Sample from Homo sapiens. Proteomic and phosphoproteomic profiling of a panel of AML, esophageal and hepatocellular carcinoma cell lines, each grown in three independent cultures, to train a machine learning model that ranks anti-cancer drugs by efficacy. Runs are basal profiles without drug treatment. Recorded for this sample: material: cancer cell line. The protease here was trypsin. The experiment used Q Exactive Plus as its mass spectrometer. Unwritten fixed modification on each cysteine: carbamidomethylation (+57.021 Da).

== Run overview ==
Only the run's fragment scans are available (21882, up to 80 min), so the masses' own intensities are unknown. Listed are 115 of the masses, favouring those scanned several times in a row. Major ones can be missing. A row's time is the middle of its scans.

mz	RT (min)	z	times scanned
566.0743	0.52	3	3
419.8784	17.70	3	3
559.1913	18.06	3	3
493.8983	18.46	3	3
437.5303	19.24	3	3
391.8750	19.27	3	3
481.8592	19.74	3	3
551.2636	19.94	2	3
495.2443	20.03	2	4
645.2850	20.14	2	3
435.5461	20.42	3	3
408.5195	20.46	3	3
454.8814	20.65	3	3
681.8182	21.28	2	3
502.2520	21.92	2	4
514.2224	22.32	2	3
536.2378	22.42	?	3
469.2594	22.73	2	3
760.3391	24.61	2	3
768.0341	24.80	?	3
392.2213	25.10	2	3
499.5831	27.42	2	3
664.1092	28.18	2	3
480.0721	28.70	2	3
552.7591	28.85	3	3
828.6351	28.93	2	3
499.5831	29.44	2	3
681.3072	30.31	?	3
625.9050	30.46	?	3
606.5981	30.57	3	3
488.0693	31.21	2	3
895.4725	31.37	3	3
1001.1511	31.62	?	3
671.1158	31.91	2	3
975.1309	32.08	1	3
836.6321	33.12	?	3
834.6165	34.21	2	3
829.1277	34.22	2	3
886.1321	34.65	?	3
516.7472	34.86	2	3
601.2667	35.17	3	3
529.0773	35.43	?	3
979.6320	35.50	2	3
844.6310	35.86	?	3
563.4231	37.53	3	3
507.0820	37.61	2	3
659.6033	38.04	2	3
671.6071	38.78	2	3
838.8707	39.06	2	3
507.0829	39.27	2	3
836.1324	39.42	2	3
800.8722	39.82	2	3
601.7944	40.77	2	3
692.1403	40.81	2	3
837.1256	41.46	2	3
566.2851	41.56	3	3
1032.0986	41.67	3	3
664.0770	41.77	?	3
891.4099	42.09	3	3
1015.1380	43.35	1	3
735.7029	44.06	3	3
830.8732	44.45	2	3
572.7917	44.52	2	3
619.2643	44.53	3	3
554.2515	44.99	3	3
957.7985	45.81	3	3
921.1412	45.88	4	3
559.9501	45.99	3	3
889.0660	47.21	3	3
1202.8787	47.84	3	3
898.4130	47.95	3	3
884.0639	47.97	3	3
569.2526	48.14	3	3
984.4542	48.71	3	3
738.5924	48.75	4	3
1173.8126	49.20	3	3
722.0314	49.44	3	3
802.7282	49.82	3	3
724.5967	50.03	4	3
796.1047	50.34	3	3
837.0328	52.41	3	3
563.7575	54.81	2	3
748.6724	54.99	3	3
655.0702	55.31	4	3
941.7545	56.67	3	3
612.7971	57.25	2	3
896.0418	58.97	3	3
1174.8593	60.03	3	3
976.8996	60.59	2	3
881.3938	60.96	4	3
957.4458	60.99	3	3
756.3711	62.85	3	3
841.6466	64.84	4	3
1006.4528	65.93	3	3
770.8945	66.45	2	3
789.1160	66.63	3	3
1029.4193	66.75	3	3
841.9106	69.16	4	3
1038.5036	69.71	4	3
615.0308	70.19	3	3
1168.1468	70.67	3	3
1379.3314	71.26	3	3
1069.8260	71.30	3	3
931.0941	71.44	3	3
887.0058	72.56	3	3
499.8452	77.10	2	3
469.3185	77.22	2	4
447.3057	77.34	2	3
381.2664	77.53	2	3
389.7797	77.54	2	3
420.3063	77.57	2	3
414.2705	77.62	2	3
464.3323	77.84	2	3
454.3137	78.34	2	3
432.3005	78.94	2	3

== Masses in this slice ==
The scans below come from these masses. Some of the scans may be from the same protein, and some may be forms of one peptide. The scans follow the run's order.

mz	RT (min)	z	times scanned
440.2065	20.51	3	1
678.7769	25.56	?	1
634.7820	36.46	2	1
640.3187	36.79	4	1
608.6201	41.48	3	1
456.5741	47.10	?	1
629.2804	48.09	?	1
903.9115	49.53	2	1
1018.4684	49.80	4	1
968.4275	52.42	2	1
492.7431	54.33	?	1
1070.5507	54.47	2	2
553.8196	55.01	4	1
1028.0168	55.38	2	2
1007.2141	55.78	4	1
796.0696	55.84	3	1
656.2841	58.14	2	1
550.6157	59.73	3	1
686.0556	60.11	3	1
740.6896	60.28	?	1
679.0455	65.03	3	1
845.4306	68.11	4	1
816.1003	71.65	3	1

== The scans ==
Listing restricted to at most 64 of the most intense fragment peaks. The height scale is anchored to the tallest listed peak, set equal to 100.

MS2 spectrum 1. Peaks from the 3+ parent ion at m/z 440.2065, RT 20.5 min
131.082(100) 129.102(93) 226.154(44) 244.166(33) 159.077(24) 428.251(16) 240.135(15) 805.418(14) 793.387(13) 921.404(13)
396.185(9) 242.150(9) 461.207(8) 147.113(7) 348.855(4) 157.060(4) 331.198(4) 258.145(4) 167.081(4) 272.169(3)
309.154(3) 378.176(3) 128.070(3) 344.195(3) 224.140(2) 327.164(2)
Proposed sequence: KPDGT[Phospho]VLLS[Phospho]TK
Confidence: medium, 65%
Other possibilities: KPDGT[Phospho]VLLST[Phospho]K (very low, 25%)
Matched peaks (top candidate): 129.102 = y1-H2O | 147.113 = y1 | 226.154 = b2 | 396.185 = b7^2+ | 461.207 = y7^2+ | 921.404 = y7

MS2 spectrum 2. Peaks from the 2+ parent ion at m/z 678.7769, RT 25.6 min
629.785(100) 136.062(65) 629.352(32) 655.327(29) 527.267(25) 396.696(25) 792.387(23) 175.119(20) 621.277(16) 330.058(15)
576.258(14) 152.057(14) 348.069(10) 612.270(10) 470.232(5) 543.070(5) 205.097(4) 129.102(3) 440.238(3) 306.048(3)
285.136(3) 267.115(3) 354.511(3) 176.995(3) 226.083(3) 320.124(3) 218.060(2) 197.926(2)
Proposed sequence: S[Phospho]YSFHQSQHR
Confidence: medium, 65%
Other possibilities: SYS[Phospho]FHQSQHR (very low, 30%)
Matched peaks (top candidate): 175.119 = y1 | 285.136 = FH internal | 320.124 = b3-H3PO4 | 396.696 = y6^2+ | 440.238 = y3 | 470.232 = y7^2+ | 527.267 = y4 | 629.785 = p-H3PO4^2+ | 655.327 = y5 | 792.387 = y6

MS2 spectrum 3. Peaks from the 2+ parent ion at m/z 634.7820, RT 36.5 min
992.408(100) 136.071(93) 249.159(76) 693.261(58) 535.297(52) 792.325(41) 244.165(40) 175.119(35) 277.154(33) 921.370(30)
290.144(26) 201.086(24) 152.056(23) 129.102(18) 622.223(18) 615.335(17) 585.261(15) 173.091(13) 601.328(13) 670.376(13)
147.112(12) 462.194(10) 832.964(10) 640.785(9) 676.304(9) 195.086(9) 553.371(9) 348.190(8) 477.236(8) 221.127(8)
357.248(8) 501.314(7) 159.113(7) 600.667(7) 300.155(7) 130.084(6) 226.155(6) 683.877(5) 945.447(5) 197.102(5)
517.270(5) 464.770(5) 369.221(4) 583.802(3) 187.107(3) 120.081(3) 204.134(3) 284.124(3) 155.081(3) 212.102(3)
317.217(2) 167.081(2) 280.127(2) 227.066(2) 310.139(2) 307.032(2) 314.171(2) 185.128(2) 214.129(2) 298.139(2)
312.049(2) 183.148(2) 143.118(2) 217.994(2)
Proposed sequence: YLAEVACGDDR
Confidence: high, 99%
Matched peaks: 173.091 = AE-CO internal | 175.119 = y1 | 185.128 = LA internal | 201.086 = AE internal | 249.159 = a2 | 277.154 = b2 | 290.144 = y2 | 300.155 = AEV internal | 314.171 = LAE internal | 348.190 = b3 | 462.194 = y4 | 477.236 = b4 | 622.223 = y5 | 693.261 = y6 | 792.325 = y7 | 921.370 = y8 | 992.408 = y9

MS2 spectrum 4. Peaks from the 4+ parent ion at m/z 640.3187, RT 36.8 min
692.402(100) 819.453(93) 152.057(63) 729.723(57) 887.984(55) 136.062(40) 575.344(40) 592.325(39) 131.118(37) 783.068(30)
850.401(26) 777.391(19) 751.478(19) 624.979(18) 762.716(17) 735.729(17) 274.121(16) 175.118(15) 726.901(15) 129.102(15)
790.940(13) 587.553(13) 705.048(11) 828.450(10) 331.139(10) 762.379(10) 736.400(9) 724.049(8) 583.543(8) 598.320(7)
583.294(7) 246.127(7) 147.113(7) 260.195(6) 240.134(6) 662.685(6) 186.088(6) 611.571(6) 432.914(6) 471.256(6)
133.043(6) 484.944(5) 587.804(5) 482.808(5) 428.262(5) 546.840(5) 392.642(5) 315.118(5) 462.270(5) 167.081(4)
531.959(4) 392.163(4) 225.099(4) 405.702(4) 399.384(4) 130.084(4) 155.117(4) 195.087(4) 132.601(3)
Proposed sequence: LCGQNLHGQS[Phospho]PHGQGRPLLPVGR
Confidence: high, 99%
Matched peaks: 133.043 = immonium C(cam) | 175.118 = y1 | 186.088 = GQ internal | 195.087 = HG internal | 246.127 = a2 | 274.121 = b2 | 331.139 = b3 | 428.262 = y4 | 482.808 = y9^2+ | 546.840 = y10^2+ | 575.344 = y11^2+ | 624.979 = y17^3+ | 662.685 = y18^3+ | 692.402 = y13^2+ | 726.901 = y14-H3PO4^2+ | 751.478 = y7 | 762.379 = y21^3+ | 762.716 = y21^3+ 13C | 790.940 = y15-H3PO4^2+ | 819.453 = y16-H3PO4^2+ | 887.984 = y17-H3PO4^2+

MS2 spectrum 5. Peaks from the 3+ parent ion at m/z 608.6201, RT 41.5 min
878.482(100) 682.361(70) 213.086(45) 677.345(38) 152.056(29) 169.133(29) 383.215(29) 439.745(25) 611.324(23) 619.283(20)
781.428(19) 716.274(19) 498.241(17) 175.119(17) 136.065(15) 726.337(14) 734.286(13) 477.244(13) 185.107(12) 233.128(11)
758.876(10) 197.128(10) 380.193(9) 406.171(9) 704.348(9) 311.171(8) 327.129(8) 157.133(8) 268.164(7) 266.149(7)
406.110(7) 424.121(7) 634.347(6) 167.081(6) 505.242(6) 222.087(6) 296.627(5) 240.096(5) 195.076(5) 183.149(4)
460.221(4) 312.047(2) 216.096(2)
Proposed sequence: QQS[Phospho]PVNPDPVALDAHR
Confidence: high, 99%
Matched peaks: 169.133 = PV-CO internal | 175.119 = y1 | 197.128 = PV internal | 213.086 = PD internal | 240.096 = b2-NH3 | 268.164 = PVA internal | 311.171 = PVN internal | 327.129 = NPD internal | 383.215 = y3 | 406.110 = b3-H2O | 424.121 = b3 | 439.745 = y8^2+ | 498.241 = y4 | 611.324 = y5 | 682.361 = y6 | 716.274 = b6-H2O | 734.286 = b6 | 781.428 = y7 | 878.482 = y8

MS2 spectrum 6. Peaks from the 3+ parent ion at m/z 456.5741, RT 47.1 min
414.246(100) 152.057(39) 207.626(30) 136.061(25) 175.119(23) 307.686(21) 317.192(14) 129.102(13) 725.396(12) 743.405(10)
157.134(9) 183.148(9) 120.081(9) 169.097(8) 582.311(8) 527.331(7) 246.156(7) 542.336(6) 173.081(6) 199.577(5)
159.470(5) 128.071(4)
Proposed sequence: KTVFS[Phospho]PTLPAAR
Confidence: medium, 80%
Other possibilities: KT[Phospho]VFSPTLPAAR (very low, 10%); none of these (very low, 10%)
Matched peaks (top candidate): 120.081 = immonium F | 169.097 = PA internal | 175.119 = y1 | 207.626 = y4^2+ | 246.156 = y2 | 317.192 = y3 | 414.246 = y4 | 527.331 = y5 | 743.405 = b7-H3PO4

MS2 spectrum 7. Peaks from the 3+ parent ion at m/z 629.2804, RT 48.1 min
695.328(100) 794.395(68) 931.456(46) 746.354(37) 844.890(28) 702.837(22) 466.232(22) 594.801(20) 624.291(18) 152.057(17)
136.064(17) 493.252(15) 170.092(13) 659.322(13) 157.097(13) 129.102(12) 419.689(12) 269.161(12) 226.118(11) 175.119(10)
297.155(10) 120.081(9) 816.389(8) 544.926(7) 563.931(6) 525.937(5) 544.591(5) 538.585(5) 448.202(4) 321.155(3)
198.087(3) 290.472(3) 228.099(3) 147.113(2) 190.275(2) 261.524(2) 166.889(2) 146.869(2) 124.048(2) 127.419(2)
Proposed sequence: VGS[Phospho]ASSEGSIHVAMGNFR
Confidence: high, 98%
Matched peaks: 120.081 = immonium F | 129.102 = a2 | 157.097 = b2 | 175.119 = y1 | 226.118 = b3-H3PO4 | 297.155 = b4-H3PO4 | 466.232 = y8^2+ | 493.252 = y4 | 594.801 = y11^2+ | 624.291 = y5 | 659.322 = y12^2+ | 695.328 = y6 | 702.837 = y13^2+ | 746.354 = y14^2+ | 794.395 = y7 | 816.389 = y16-H3PO4^2+ | 844.890 = y17-H3PO4^2+ | 931.456 = y8

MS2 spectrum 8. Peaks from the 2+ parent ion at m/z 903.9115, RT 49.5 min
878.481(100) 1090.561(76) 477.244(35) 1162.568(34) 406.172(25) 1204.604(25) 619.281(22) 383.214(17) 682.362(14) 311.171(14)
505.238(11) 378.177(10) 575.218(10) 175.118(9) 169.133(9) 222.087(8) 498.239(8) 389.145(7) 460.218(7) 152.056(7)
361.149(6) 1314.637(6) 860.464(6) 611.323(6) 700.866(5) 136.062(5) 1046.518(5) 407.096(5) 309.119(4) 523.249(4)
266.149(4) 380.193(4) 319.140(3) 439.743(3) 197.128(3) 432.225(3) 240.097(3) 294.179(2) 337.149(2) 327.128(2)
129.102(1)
Compared with scan 5, this peptide measures about 17.03 Da lighter. Recurring here: that scan's y1, y3, y4, y5, y6, y8 and y8^2+. Shifted by that mass: that scan's b3 to 407.096.
Proposed sequence: [Gln->pyro-Glu]-QQS[Phospho]PVNPDPVALDAHR
Confidence: high, 99%
Matched peaks: 169.133 = PV-CO internal | 175.118 = y1 | 197.128 = PV internal | 222.087 = b2-H2O | 240.097 = b2 | 309.119 = b3-H3PO4 | 311.171 = PVN internal | 327.128 = NPD internal | 383.214 = y3 | 406.172 = b4-H3PO4 | 407.096 = b3 | 439.743 = y8^2+ | 498.239 = y4 | 505.238 = b5-H3PO4 | 523.249 = PVNPD internal | 611.323 = y5 | 619.281 = b6-H3PO4 | 682.362 = y6 | 700.866 = y13^2+ | 860.464 = y8-H2O | 878.481 = y8 | 1090.561 = y10 | 1204.604 = y11

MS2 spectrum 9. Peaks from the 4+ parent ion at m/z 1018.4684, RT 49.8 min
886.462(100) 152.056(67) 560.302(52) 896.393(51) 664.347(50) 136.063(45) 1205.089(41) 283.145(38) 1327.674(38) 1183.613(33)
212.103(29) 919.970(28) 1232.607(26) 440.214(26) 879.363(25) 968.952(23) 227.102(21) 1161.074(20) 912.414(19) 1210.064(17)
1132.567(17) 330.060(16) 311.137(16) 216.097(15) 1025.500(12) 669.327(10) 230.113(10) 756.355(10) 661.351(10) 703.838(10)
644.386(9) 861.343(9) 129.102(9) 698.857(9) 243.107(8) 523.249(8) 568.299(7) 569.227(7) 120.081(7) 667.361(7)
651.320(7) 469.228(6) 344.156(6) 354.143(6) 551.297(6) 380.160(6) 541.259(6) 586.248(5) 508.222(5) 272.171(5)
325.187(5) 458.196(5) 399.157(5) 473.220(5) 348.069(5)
Proposed sequence: FYSQQNQPNLDTQSGPESLLNSQS[Phospho]PESKPQTPSQTK
Confidence: fairly high, 85%
Other possibilities: none of these (very low, 15%)
Matched peaks: 120.081 = immonium F | 129.102 = y1-H2O | 212.103 = PN internal | 216.097 = SQ internal | 227.102 = PE internal | 230.113 = TQ internal | 243.107 = QN internal | 283.145 = a2 | 311.137 = b2 | 325.187 = PNL internal | 344.156 = SQQ internal | 380.160 = b3-H2O | 440.214 = PNLD internal | 458.196 = SQQN internal | 508.222 = b4-H2O | 541.259 = PNLDT internal | 551.297 = y10^2+ | 560.302 = y5 | 661.351 = y6 | 664.347 = y12^2+ | 698.857 = y13-H3PO4^2+ | 879.363 = b7-NH3 | 886.462 = y8 | 896.393 = b7 | 912.414 = y16^2+ | 919.970 = y17-H3PO4^2+ | 968.952 = y17^2+ | 1025.500 = y18^2+ | 1205.089 = y23-H3PO4^2+ | 1327.674 = y12

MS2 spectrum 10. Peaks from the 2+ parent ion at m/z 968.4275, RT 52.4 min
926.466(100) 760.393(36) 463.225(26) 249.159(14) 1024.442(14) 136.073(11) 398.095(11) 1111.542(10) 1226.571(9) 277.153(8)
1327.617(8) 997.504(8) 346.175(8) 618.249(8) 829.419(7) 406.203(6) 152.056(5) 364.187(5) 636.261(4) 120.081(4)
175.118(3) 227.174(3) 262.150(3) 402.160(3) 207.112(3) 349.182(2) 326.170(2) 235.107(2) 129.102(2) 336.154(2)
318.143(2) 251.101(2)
Proposed sequence: IYSFTDNAPS[Phospho]PSIGGSSR
Confidence: high, 99%
Matched peaks: 120.081 = immonium F | 136.073 = immonium Y | 175.118 = y1 | 207.112 = SF-CO internal | 235.107 = SF internal | 249.159 = a2 | 251.101 = YS internal | 262.150 = y2 | 277.153 = b2 | 318.143 = SFT-H2O internal | 336.154 = SFT internal | 346.175 = b3-H2O | 349.182 = y3 | 364.187 = b3 | 402.160 = TDNA internal | 406.203 = y4 | 463.225 = y5 | 760.393 = y8 | 829.419 = y9-H3PO4 | 926.466 = y10-H3PO4 | 997.504 = y11-H3PO4 | 1024.442 = y10 | 1111.542 = y12-H3PO4 | 1226.571 = y13-H3PO4 | 1327.617 = y14-H3PO4

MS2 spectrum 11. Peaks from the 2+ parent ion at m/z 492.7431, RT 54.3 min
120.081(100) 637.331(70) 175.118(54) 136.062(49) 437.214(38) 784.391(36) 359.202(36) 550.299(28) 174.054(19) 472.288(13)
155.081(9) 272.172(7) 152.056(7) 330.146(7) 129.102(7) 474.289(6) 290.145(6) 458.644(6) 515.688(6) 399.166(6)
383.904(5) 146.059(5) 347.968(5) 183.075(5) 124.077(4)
Proposed sequence: EAFSLFDR
Confidence: high, 99%
Matched peaks: 120.081 = immonium F | 175.118 = y1 | 183.075 = b2-H2O | 290.145 = y2 | 330.146 = b3-H2O | 437.214 = y3 | 550.299 = y4 | 637.331 = y5 | 784.391 = y6

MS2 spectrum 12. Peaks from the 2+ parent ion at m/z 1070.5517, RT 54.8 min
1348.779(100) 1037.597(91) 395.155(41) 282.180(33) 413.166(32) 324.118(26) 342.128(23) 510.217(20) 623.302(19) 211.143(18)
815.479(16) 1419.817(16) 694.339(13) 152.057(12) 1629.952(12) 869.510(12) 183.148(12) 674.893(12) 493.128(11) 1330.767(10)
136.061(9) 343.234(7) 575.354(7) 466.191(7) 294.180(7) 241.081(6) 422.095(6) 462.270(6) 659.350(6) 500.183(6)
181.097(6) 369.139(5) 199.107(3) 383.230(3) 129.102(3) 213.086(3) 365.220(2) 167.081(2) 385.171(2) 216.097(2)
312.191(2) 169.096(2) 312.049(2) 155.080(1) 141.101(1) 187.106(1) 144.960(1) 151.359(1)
Proposed sequence: [Acetyl]-S[Phospho]ETAPLAPTIPAPAEKTPVK
Confidence: fairly high, 90%
Matched peaks: 129.102 = y1-H2O | 141.101 = AP-CO internal | 169.096 = AP internal | 181.097 = PT-H2O internal | 183.148 = PL-CO internal | 199.107 = PT internal | 211.143 = PL internal | 241.081 = b2-H3PO4 | 282.180 = APL internal | 294.180 = PTI-H2O internal | 312.191 = PTI internal | 342.128 = b3-H3PO4 | 343.234 = y3 | 383.230 = TAPL internal | 413.166 = b4-H3PO4 | 422.095 = b3-H2O | 493.128 = b4-H2O | 510.217 = b5-H3PO4 | 623.302 = b6-H3PO4 | 674.893 = y13^2+ | 694.339 = b7-H3PO4 | 815.479 = y16^2+ | 869.510 = y8 | 1037.597 = y10 | 1330.767 = y13-H2O | 1348.779 = y13 | 1419.817 = y14 | 1629.952 = y16

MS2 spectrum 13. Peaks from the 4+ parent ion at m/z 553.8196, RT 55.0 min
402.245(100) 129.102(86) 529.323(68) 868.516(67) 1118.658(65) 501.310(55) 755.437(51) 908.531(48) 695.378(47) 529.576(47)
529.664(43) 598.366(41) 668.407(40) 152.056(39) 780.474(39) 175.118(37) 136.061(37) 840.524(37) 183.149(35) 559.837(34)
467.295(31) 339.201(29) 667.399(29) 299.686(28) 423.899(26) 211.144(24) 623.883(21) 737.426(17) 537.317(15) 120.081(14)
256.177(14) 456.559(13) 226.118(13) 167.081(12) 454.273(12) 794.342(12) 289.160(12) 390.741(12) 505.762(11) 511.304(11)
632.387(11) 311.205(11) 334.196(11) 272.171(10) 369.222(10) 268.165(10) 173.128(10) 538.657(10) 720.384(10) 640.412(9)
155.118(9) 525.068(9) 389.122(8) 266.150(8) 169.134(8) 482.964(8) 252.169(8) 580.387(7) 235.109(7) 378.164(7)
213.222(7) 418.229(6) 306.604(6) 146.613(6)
Proposed sequence: RVPTTLSIKPLGAIS[Phospho]PVLNR
Confidence: high, 99%
Matched peaks: 120.081 = b2-NH3^2+ | 175.118 = y1 | 183.149 = PL-CO internal | 211.144 = PL internal | 256.177 = b2 | 268.165 = PLG internal | 289.160 = y2 | 299.686 = y5^2+ | 334.196 = y6-H3PO4^2+ | 339.201 = PLGA internal | 369.222 = b7-H2O^2+ | 390.741 = y7-H3PO4^2+ | 402.245 = y3 | 454.273 = b4 | 501.310 = y4 | 511.304 = y10-H3PO4^2+ | 529.323 = p-H3PO4^4+ | 529.576 = p-H3PO4^4+ 13C | 537.317 = b5-H2O | 559.837 = y11-H3PO4^2+ | 598.366 = y5 | 623.883 = b12-NH3^2+ | 632.387 = b12^2+ | 640.412 = a6 | 668.407 = b6 | 737.426 = b7-H2O | 755.437 = b7 | 780.474 = y7-H3PO4 | 840.524 = a8 | 868.516 = b8 | 908.531 = y9-H3PO4 | 1118.658 = y11-H3PO4

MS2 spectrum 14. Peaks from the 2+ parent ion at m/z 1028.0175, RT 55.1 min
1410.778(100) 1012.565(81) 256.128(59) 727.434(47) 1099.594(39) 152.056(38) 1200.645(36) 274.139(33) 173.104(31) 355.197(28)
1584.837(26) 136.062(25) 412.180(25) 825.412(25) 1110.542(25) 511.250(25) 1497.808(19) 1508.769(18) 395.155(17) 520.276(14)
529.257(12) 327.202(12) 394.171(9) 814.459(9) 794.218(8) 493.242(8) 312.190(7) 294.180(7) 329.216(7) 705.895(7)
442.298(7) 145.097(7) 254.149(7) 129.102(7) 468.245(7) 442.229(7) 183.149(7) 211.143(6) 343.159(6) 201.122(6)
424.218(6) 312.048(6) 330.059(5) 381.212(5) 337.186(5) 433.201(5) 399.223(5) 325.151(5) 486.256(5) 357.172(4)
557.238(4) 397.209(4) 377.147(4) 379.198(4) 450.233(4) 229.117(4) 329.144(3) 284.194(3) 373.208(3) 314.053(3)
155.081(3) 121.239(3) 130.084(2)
Proposed sequence: TATVSSPLTSPTSPSTLS[Phospho]LK
Confidence: fairly high, 95%
Matched peaks: 129.102 = y1-H2O | 130.084 = y1-NH3 | 145.097 = a2 | 155.081 = b2-H2O | 183.149 = PL-CO internal | 201.122 = TV internal | 211.143 = PL internal | 256.128 = b3-H2O | 274.139 = b3 | 294.180 = PLT-H2O internal | 312.190 = PLT internal | 329.216 = y3-H3PO4 | 355.197 = b4-H2O | 373.208 = b4 | 394.171 = LS[Phospho]L internal | 399.223 = SPLT internal | 442.229 = b5-H2O | 442.298 = y4-H3PO4 | 529.257 = b6-H2O | 705.895 = y14-H3PO4^2+ | 727.434 = y7-H3PO4 | 814.459 = y8-H3PO4 | 825.412 = y7 | 1012.565 = y10-H3PO4 | 1099.594 = y11-H3PO4 | 1110.542 = y10 | 1200.645 = y12-H3PO4 | 1410.778 = y14-H3PO4 | 1497.808 = y15-H3PO4 | 1508.769 = y14 | 1584.837 = y16-H3PO4

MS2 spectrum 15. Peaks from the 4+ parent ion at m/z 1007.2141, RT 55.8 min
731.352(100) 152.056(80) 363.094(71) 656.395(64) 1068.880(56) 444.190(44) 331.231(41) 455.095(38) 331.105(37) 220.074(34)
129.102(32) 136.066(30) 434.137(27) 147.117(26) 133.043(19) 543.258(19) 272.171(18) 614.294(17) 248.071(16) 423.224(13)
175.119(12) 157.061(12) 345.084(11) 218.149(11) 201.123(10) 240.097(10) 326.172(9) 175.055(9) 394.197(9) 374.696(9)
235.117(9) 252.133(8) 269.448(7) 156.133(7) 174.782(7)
Proposed sequence: CSDAAGYPHATHDLEGPPLDAYSIQGQHTIS[Phospho]PLDLAK
Confidence: low, 45%
Other possibilities: none of these (low, 55%)
Matched peaks: 129.102 = y1-H2O | 133.043 = a1 | 201.123 = y2-NH3 | 218.149 = y2 | 220.074 = a2 | 248.071 = b2 | 252.133 = GPP internal | 326.172 = PLD internal | 331.231 = y3 | 345.084 = b3-H2O | 363.094 = b3 | 423.224 = PPLD internal | 434.137 = b4 | 656.395 = y6

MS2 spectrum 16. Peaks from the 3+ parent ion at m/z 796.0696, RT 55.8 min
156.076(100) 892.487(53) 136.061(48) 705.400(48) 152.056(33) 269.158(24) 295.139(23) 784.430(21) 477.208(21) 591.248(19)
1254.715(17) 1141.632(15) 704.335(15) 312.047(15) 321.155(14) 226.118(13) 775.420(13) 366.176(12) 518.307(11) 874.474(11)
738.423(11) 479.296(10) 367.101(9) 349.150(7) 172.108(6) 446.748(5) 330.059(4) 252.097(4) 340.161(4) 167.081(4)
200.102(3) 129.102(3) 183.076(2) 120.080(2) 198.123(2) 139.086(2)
Proposed sequence: no confident match

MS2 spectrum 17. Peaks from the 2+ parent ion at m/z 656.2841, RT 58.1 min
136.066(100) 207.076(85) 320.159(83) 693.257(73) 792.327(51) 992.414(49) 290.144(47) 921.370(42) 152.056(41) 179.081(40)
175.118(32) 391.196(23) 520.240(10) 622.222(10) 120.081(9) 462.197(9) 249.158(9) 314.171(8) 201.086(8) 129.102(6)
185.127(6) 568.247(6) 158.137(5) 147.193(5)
Relative to scan 3, this peptide measures about 43.00 Da heavier. Recurring here: scan 3's y1, y2, y4, y5, y6, y7, y8 and y9. Shifted by that mass: scan 3's b2 to 320.159, b3 to 391.196, b4 to 520.240.
Proposed sequence: [Carbamyl]-YLAEVACGDDR
Confidence: fairly high, 90%
Matched peaks: 175.118 = y1 | 179.081 = a1 | 185.127 = LA internal | 201.086 = AE internal | 207.076 = b1 | 290.144 = y2 | 314.171 = LAE internal | 320.159 = b2 | 391.196 = b3 | 462.197 = y4 | 520.240 = b4 | 622.222 = y5 | 693.257 = y6 | 792.327 = y7 | 921.370 = y8 | 992.414 = y9

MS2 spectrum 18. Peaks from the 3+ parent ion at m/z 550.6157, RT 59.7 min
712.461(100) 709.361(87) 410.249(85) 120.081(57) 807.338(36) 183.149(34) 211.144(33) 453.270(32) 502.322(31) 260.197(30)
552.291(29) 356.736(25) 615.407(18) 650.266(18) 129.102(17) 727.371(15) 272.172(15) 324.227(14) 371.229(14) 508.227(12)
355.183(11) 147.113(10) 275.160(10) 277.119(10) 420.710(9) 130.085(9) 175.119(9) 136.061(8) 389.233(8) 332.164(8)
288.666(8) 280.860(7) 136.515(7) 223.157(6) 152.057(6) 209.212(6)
Proposed sequence: GRLT[Phospho]PSDMPLLELK
Confidence: high, 99%
Matched peaks: 129.102 = y1-H2O | 130.085 = y1-NH3 | 147.113 = y1 | 183.149 = PL-CO internal | 211.144 = PL internal | 260.197 = y2 | 324.227 = PLL internal | 355.183 = b7-H3PO4^2+ | 356.736 = y6^2+ | 371.229 = y3-H2O | 410.249 = b4-H3PO4 | 420.710 = b8-H3PO4^2+ | 453.270 = PLLE internal | 502.322 = y4 | 508.227 = b4 | 615.407 = y5 | 709.361 = b7-H3PO4 | 712.461 = y6 | 807.338 = b7

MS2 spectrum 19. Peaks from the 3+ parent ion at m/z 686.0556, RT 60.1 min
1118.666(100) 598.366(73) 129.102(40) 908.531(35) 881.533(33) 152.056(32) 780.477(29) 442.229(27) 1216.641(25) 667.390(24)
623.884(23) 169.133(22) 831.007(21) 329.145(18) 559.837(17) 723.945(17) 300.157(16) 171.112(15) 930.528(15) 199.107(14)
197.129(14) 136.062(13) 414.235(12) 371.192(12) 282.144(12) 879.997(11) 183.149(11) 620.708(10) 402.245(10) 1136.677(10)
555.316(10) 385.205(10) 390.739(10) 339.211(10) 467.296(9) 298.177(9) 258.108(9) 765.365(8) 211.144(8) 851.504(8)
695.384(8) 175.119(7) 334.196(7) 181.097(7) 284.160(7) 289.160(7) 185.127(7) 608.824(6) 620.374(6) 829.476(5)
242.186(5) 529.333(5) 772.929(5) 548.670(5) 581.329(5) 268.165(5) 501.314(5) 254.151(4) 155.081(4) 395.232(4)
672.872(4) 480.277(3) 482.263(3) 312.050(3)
Against scan 13, this peptide measures about 156.10 Da lighter. Recurring here: scan 13's y1, y2, y3, y4 and y5. Moved by the same mass: scan 13's b4 to 298.177 (b3 here).
Proposed sequence: VPTTLSIKPLGAIS[Phospho]PVLNR
Confidence: high, 99%
Matched peaks: 169.133 = a2 | 171.112 = LG internal | 175.119 = y1 | 181.097 = PT-H2O internal | 183.149 = PL-CO internal | 185.127 = AI internal | 197.129 = b2 | 199.107 = PT internal | 211.144 = PL internal | 242.186 = IK internal | 268.165 = PLG internal | 282.144 = PTT-H2O internal | 289.160 = y2 | 298.177 = b3 | 300.157 = PTT internal | 334.196 = y6-H3PO4^2+ | 390.739 = y7-H3PO4^2+ | 402.245 = y3 | 501.314 = y4 | 559.837 = y11-H3PO4^2+ | 581.329 = b6-H2O | 598.366 = y5 | 608.824 = y11^2+ | 623.884 = y12-H3PO4^2+ | 667.390 = y6-H3PO4 | 672.872 = y12^2+ | 723.945 = y14-H3PO4^2+ | 765.365 = y6 | 772.929 = y14^2+ | 780.477 = y7-H3PO4 | 829.476 = y15^2+ | 831.007 = y16-H3PO4^2+ | 851.504 = y8-H3PO4 | 879.997 = y16^2+ | 881.533 = y17-H3PO4^2+ | 908.531 = y9-H3PO4 | 930.528 = y17^2+ | 1118.666 = y11-H3PO4 | 1216.641 = y11

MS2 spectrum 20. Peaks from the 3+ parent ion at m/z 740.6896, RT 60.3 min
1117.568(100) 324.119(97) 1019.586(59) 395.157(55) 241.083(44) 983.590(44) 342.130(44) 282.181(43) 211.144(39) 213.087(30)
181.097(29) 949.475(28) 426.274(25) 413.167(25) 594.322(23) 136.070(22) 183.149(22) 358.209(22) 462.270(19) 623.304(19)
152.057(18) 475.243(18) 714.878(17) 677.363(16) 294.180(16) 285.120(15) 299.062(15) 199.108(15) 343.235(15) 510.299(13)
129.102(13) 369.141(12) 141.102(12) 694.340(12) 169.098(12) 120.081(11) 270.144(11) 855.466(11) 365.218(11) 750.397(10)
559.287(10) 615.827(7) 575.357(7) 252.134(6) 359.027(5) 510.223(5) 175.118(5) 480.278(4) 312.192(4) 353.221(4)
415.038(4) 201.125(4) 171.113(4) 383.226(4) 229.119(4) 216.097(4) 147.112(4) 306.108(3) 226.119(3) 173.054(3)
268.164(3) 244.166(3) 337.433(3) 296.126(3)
Against scan 12, the neutral mass is about 79.96 Da heavier. The peaks in common include scan 12's y3. Moved by the same mass, divided by the ion's charge: that scan's y8 to 949.475, y10 to 1117.568, y13^2+ to 714.878, y16^2+ to 855.466.
Proposed sequence: [Acetyl]-S[Phospho]ETAPLAPTIPAPAEKT[Phospho]PVK
Confidence: medium, 80%
Other possibilities: [Acetyl]-SET[Phospho]APLAPTIPAPAEKT[Phospho]PVK (very low, 20%)
Matched peaks (top candidate): 129.102 = y1-H2O | 147.112 = y1 | 241.083 = b2-H3PO4 | 252.134 = TAP-H2O internal | 270.144 = TAP internal | 282.181 = APL internal | 294.180 = PTI-H2O internal | 312.192 = PTI internal | 342.130 = b3-H3PO4 | 343.235 = y3 | 353.221 = APLA internal | 383.226 = TAPL internal | 413.167 = b4-H3PO4 | 426.274 = y4-H3PO4 | 475.243 = y8^2+ | 480.278 = PLAPT internal | 510.223 = b5-H3PO4 | 510.299 = y10-H3PO4^2+ | 559.287 = y10^2+ | 594.322 = y17^3+ | 615.827 = y11^2+ | 623.304 = b6-H3PO4 | 694.340 = b7-H3PO4 | 714.878 = y13^2+ | 750.397 = y14^2+ | 855.466 = y16^2+ | 949.475 = y8 | 1019.586 = y10-H3PO4 | 1117.568 = y10

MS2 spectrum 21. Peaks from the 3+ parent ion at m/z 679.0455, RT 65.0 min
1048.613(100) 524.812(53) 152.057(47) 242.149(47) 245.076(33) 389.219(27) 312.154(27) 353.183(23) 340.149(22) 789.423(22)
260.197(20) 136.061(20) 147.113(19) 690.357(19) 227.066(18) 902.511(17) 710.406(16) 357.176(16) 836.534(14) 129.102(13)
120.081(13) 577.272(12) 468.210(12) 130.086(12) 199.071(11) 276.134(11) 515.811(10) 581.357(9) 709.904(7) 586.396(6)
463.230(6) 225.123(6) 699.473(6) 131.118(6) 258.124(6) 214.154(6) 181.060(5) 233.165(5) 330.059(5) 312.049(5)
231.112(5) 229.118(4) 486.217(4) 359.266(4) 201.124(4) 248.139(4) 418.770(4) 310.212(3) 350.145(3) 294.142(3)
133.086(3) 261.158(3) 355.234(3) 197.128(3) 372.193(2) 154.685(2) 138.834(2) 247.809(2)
Proposed sequence: EDIQIQFLPDHINIVLK
Confidence: high, 99%
Matched peaks: 120.081 = immonium F | 129.102 = y1-H2O | 130.086 = y1-NH3 | 147.113 = y1 | 201.124 = DI-CO internal | 214.154 = IQ-CO internal | 227.066 = b2-H2O | 229.118 = DI internal | 233.165 = FL-CO internal | 242.149 = IQ internal | 245.076 = b2 | 248.139 = QF-CO internal | 260.197 = y2 | 261.158 = FL internal | 276.134 = QF internal | 340.149 = b3-H2O | 350.145 = PDH internal | 355.234 = IQI internal | 357.176 = DIQ internal | 359.266 = y3 | 389.219 = IQF internal | 418.770 = y7^2+ | 463.230 = LPDH internal | 468.210 = b4-H2O | 486.217 = b4 | 515.811 = y9-H2O^2+ | 524.812 = y9^2+ | 577.272 = PDHIN internal | 581.357 = y10^2+ | 586.396 = y5 | 690.357 = PDHINI internal | 699.473 = y6 | 709.904 = y12-H2O^2+ | 710.406 = y12-NH3^2+ | 836.534 = y7 | 1048.613 = y9

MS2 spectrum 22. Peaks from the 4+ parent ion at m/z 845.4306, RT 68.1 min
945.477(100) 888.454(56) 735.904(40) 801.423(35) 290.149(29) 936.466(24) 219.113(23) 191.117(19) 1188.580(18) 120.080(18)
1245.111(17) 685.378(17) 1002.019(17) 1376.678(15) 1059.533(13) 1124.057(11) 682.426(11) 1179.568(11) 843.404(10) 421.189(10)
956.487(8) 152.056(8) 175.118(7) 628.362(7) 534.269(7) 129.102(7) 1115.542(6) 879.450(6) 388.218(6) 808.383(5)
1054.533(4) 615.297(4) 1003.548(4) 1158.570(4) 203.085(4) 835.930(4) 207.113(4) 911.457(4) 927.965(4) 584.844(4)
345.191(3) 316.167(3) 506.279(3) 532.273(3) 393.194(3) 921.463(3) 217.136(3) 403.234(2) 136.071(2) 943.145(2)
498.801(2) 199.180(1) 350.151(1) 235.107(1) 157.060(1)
Proposed sequence: AFAMIIDKLEEDINSSMTNSTAASRPPVTLR
Confidence: high, 99%
Matched peaks: 120.080 = immonium F | 175.118 = y1 | 191.117 = a2 | 203.085 = AM internal | 219.113 = b2 | 290.149 = b3 | 316.167 = AMI internal | 350.151 = FAM internal | 393.194 = a4 | 421.189 = b4 | 498.801 = y9^2+ | 506.279 = a5 | 534.269 = b5 | 584.844 = y11^2+ | 628.362 = y12^2+ | 682.426 = y6 | 685.378 = y13^2+ | 735.904 = y14^2+ | 801.423 = y15^2+ | 835.930 = y16-H2O^2+ | 879.450 = y17-H2O^2+ | 888.454 = y17^2+ | 911.457 = y25^3+ | 936.466 = y18-H2O^2+ | 945.477 = y18^2+ | 1002.019 = y19^2+ | 1059.533 = y20^2+ | 1115.542 = y21-NH3^2+ | 1124.057 = y21^2+ | 1179.568 = y22-H2O^2+ | 1188.580 = y22^2+ | 1245.111 = y23^2+ | 1376.678 = b12

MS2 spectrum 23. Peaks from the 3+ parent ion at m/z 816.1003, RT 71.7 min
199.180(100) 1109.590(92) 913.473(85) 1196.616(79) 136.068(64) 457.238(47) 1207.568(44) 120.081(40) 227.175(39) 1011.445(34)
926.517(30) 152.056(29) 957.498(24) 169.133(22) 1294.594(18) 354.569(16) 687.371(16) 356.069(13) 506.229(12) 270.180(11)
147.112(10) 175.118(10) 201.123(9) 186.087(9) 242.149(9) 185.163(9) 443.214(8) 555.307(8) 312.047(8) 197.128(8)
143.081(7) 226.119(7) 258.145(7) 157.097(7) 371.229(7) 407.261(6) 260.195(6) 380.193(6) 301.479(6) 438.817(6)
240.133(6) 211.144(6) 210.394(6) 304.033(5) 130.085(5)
Proposed sequence: LLGSLDEVVLLSPVPELRDSS[Phospho]K
Confidence: low, 45%
Other possibilities: LLGSLDEVVLLSPVPELRDS[Phospho]SK (low, 45%)
Matched peaks (top candidate): 130.085 = y1-NH3 | 147.112 = y1 | 169.133 = PV-CO internal | 197.128 = PV internal | 199.180 = a2 | 201.123 = SL internal | 227.175 = b2 | 240.133 = LGS-H2O internal | 258.145 = LGS internal | 371.229 = b4 | 443.214 = DEVV internal | 457.238 = y8-H3PO4^2+ | 506.229 = y8^2+ | 687.371 = y6-H3PO4 | 913.473 = y8-H3PO4 | 926.517 = b9 | 1011.445 = y8 | 1109.590 = y10-H3PO4 | 1196.616 = y11-H3PO4 | 1207.568 = y10 | 1294.594 = y11

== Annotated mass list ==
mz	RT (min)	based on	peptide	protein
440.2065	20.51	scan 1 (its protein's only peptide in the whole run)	KPDGT[Phospho]VLLS[Phospho]TK (site uncertain)	TIE1 (rests on one peptide)
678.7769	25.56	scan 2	S[Phospho]YSFHQSQHR (site uncertain)	PPHLN1
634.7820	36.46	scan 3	YLAEVACGDDR	YWHAQ
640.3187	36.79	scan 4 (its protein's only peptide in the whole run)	LCGQNLHGQS[Phospho]PHGQGRPLLPVGR	CBFA2T2 (rests on one peptide)
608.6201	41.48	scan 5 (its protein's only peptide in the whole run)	QQS[Phospho]PVNPDPVALDAHR	RUNX1T1 (rests on one peptide)
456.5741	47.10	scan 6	KTVFS[Phospho]PTLPAAR (site uncertain)	ZC3HAV1
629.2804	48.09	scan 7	VGS[Phospho]ASSEGSIHVAMGNFR	RASAL3
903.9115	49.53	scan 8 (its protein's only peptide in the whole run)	[Gln->pyro-Glu]-QQS[Phospho]PVNPDPVALDAHR	RUNX1T1 (rests on one peptide)
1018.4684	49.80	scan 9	FYSQQNQPNLDTQSGPESLLNSQS[Phospho]PESKPQTPSQTK	ZMYM3
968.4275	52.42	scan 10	IYSFTDNAPS[Phospho]PSIGGSSR	ZNF609
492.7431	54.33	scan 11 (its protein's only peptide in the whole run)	EAFSLFDR	MYL4 (rests on one peptide)
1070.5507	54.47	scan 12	[Acetyl]-S[Phospho]ETAPLAPTIPAPAEKTPVK	H1-3
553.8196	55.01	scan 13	RVPTTLSIKPLGAIS[Phospho]PVLNR	PDZD8
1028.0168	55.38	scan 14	TATVSSPLTSPTSPSTLS[Phospho]LK	BIN2
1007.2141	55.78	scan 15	CSDAAGYPHATHDLEGPPLDAYSIQGQHTIS[Phospho]PLDLAK (only a guess)	PCBP1, if the peptide is right
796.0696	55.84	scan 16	not assigned	-
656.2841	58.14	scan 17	[Carbamyl]-YLAEVACGDDR	YWHAQ
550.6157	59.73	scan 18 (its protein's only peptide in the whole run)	GRLT[Phospho]PSDMPLLELK	ASCC2 (rests on one peptide)
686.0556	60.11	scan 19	VPTTLSIKPLGAIS[Phospho]PVLNR	PDZD8
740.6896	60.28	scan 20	[Acetyl]-S[Phospho]ETAPLAPTIPAPAEKT[Phospho]PVK (site uncertain)	H1-3
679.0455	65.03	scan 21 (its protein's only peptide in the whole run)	EDIQIQFLPDHINIVLK	NUDCD1 (rests on one peptide)
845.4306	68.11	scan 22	AFAMIIDKLEEDINSSMTNSTAASRPPVTLR	PCBP1
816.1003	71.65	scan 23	LLGSLDEVVLLSPVPELRDSS[Phospho]K (site uncertain)	ANAPC1

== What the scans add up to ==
- Scans 13 and 19: 2 peptides of PDZ domain-containing protein 8 (PDZD8, Q8NEN9). These scans cover residues 524-543 of its 1154 residues.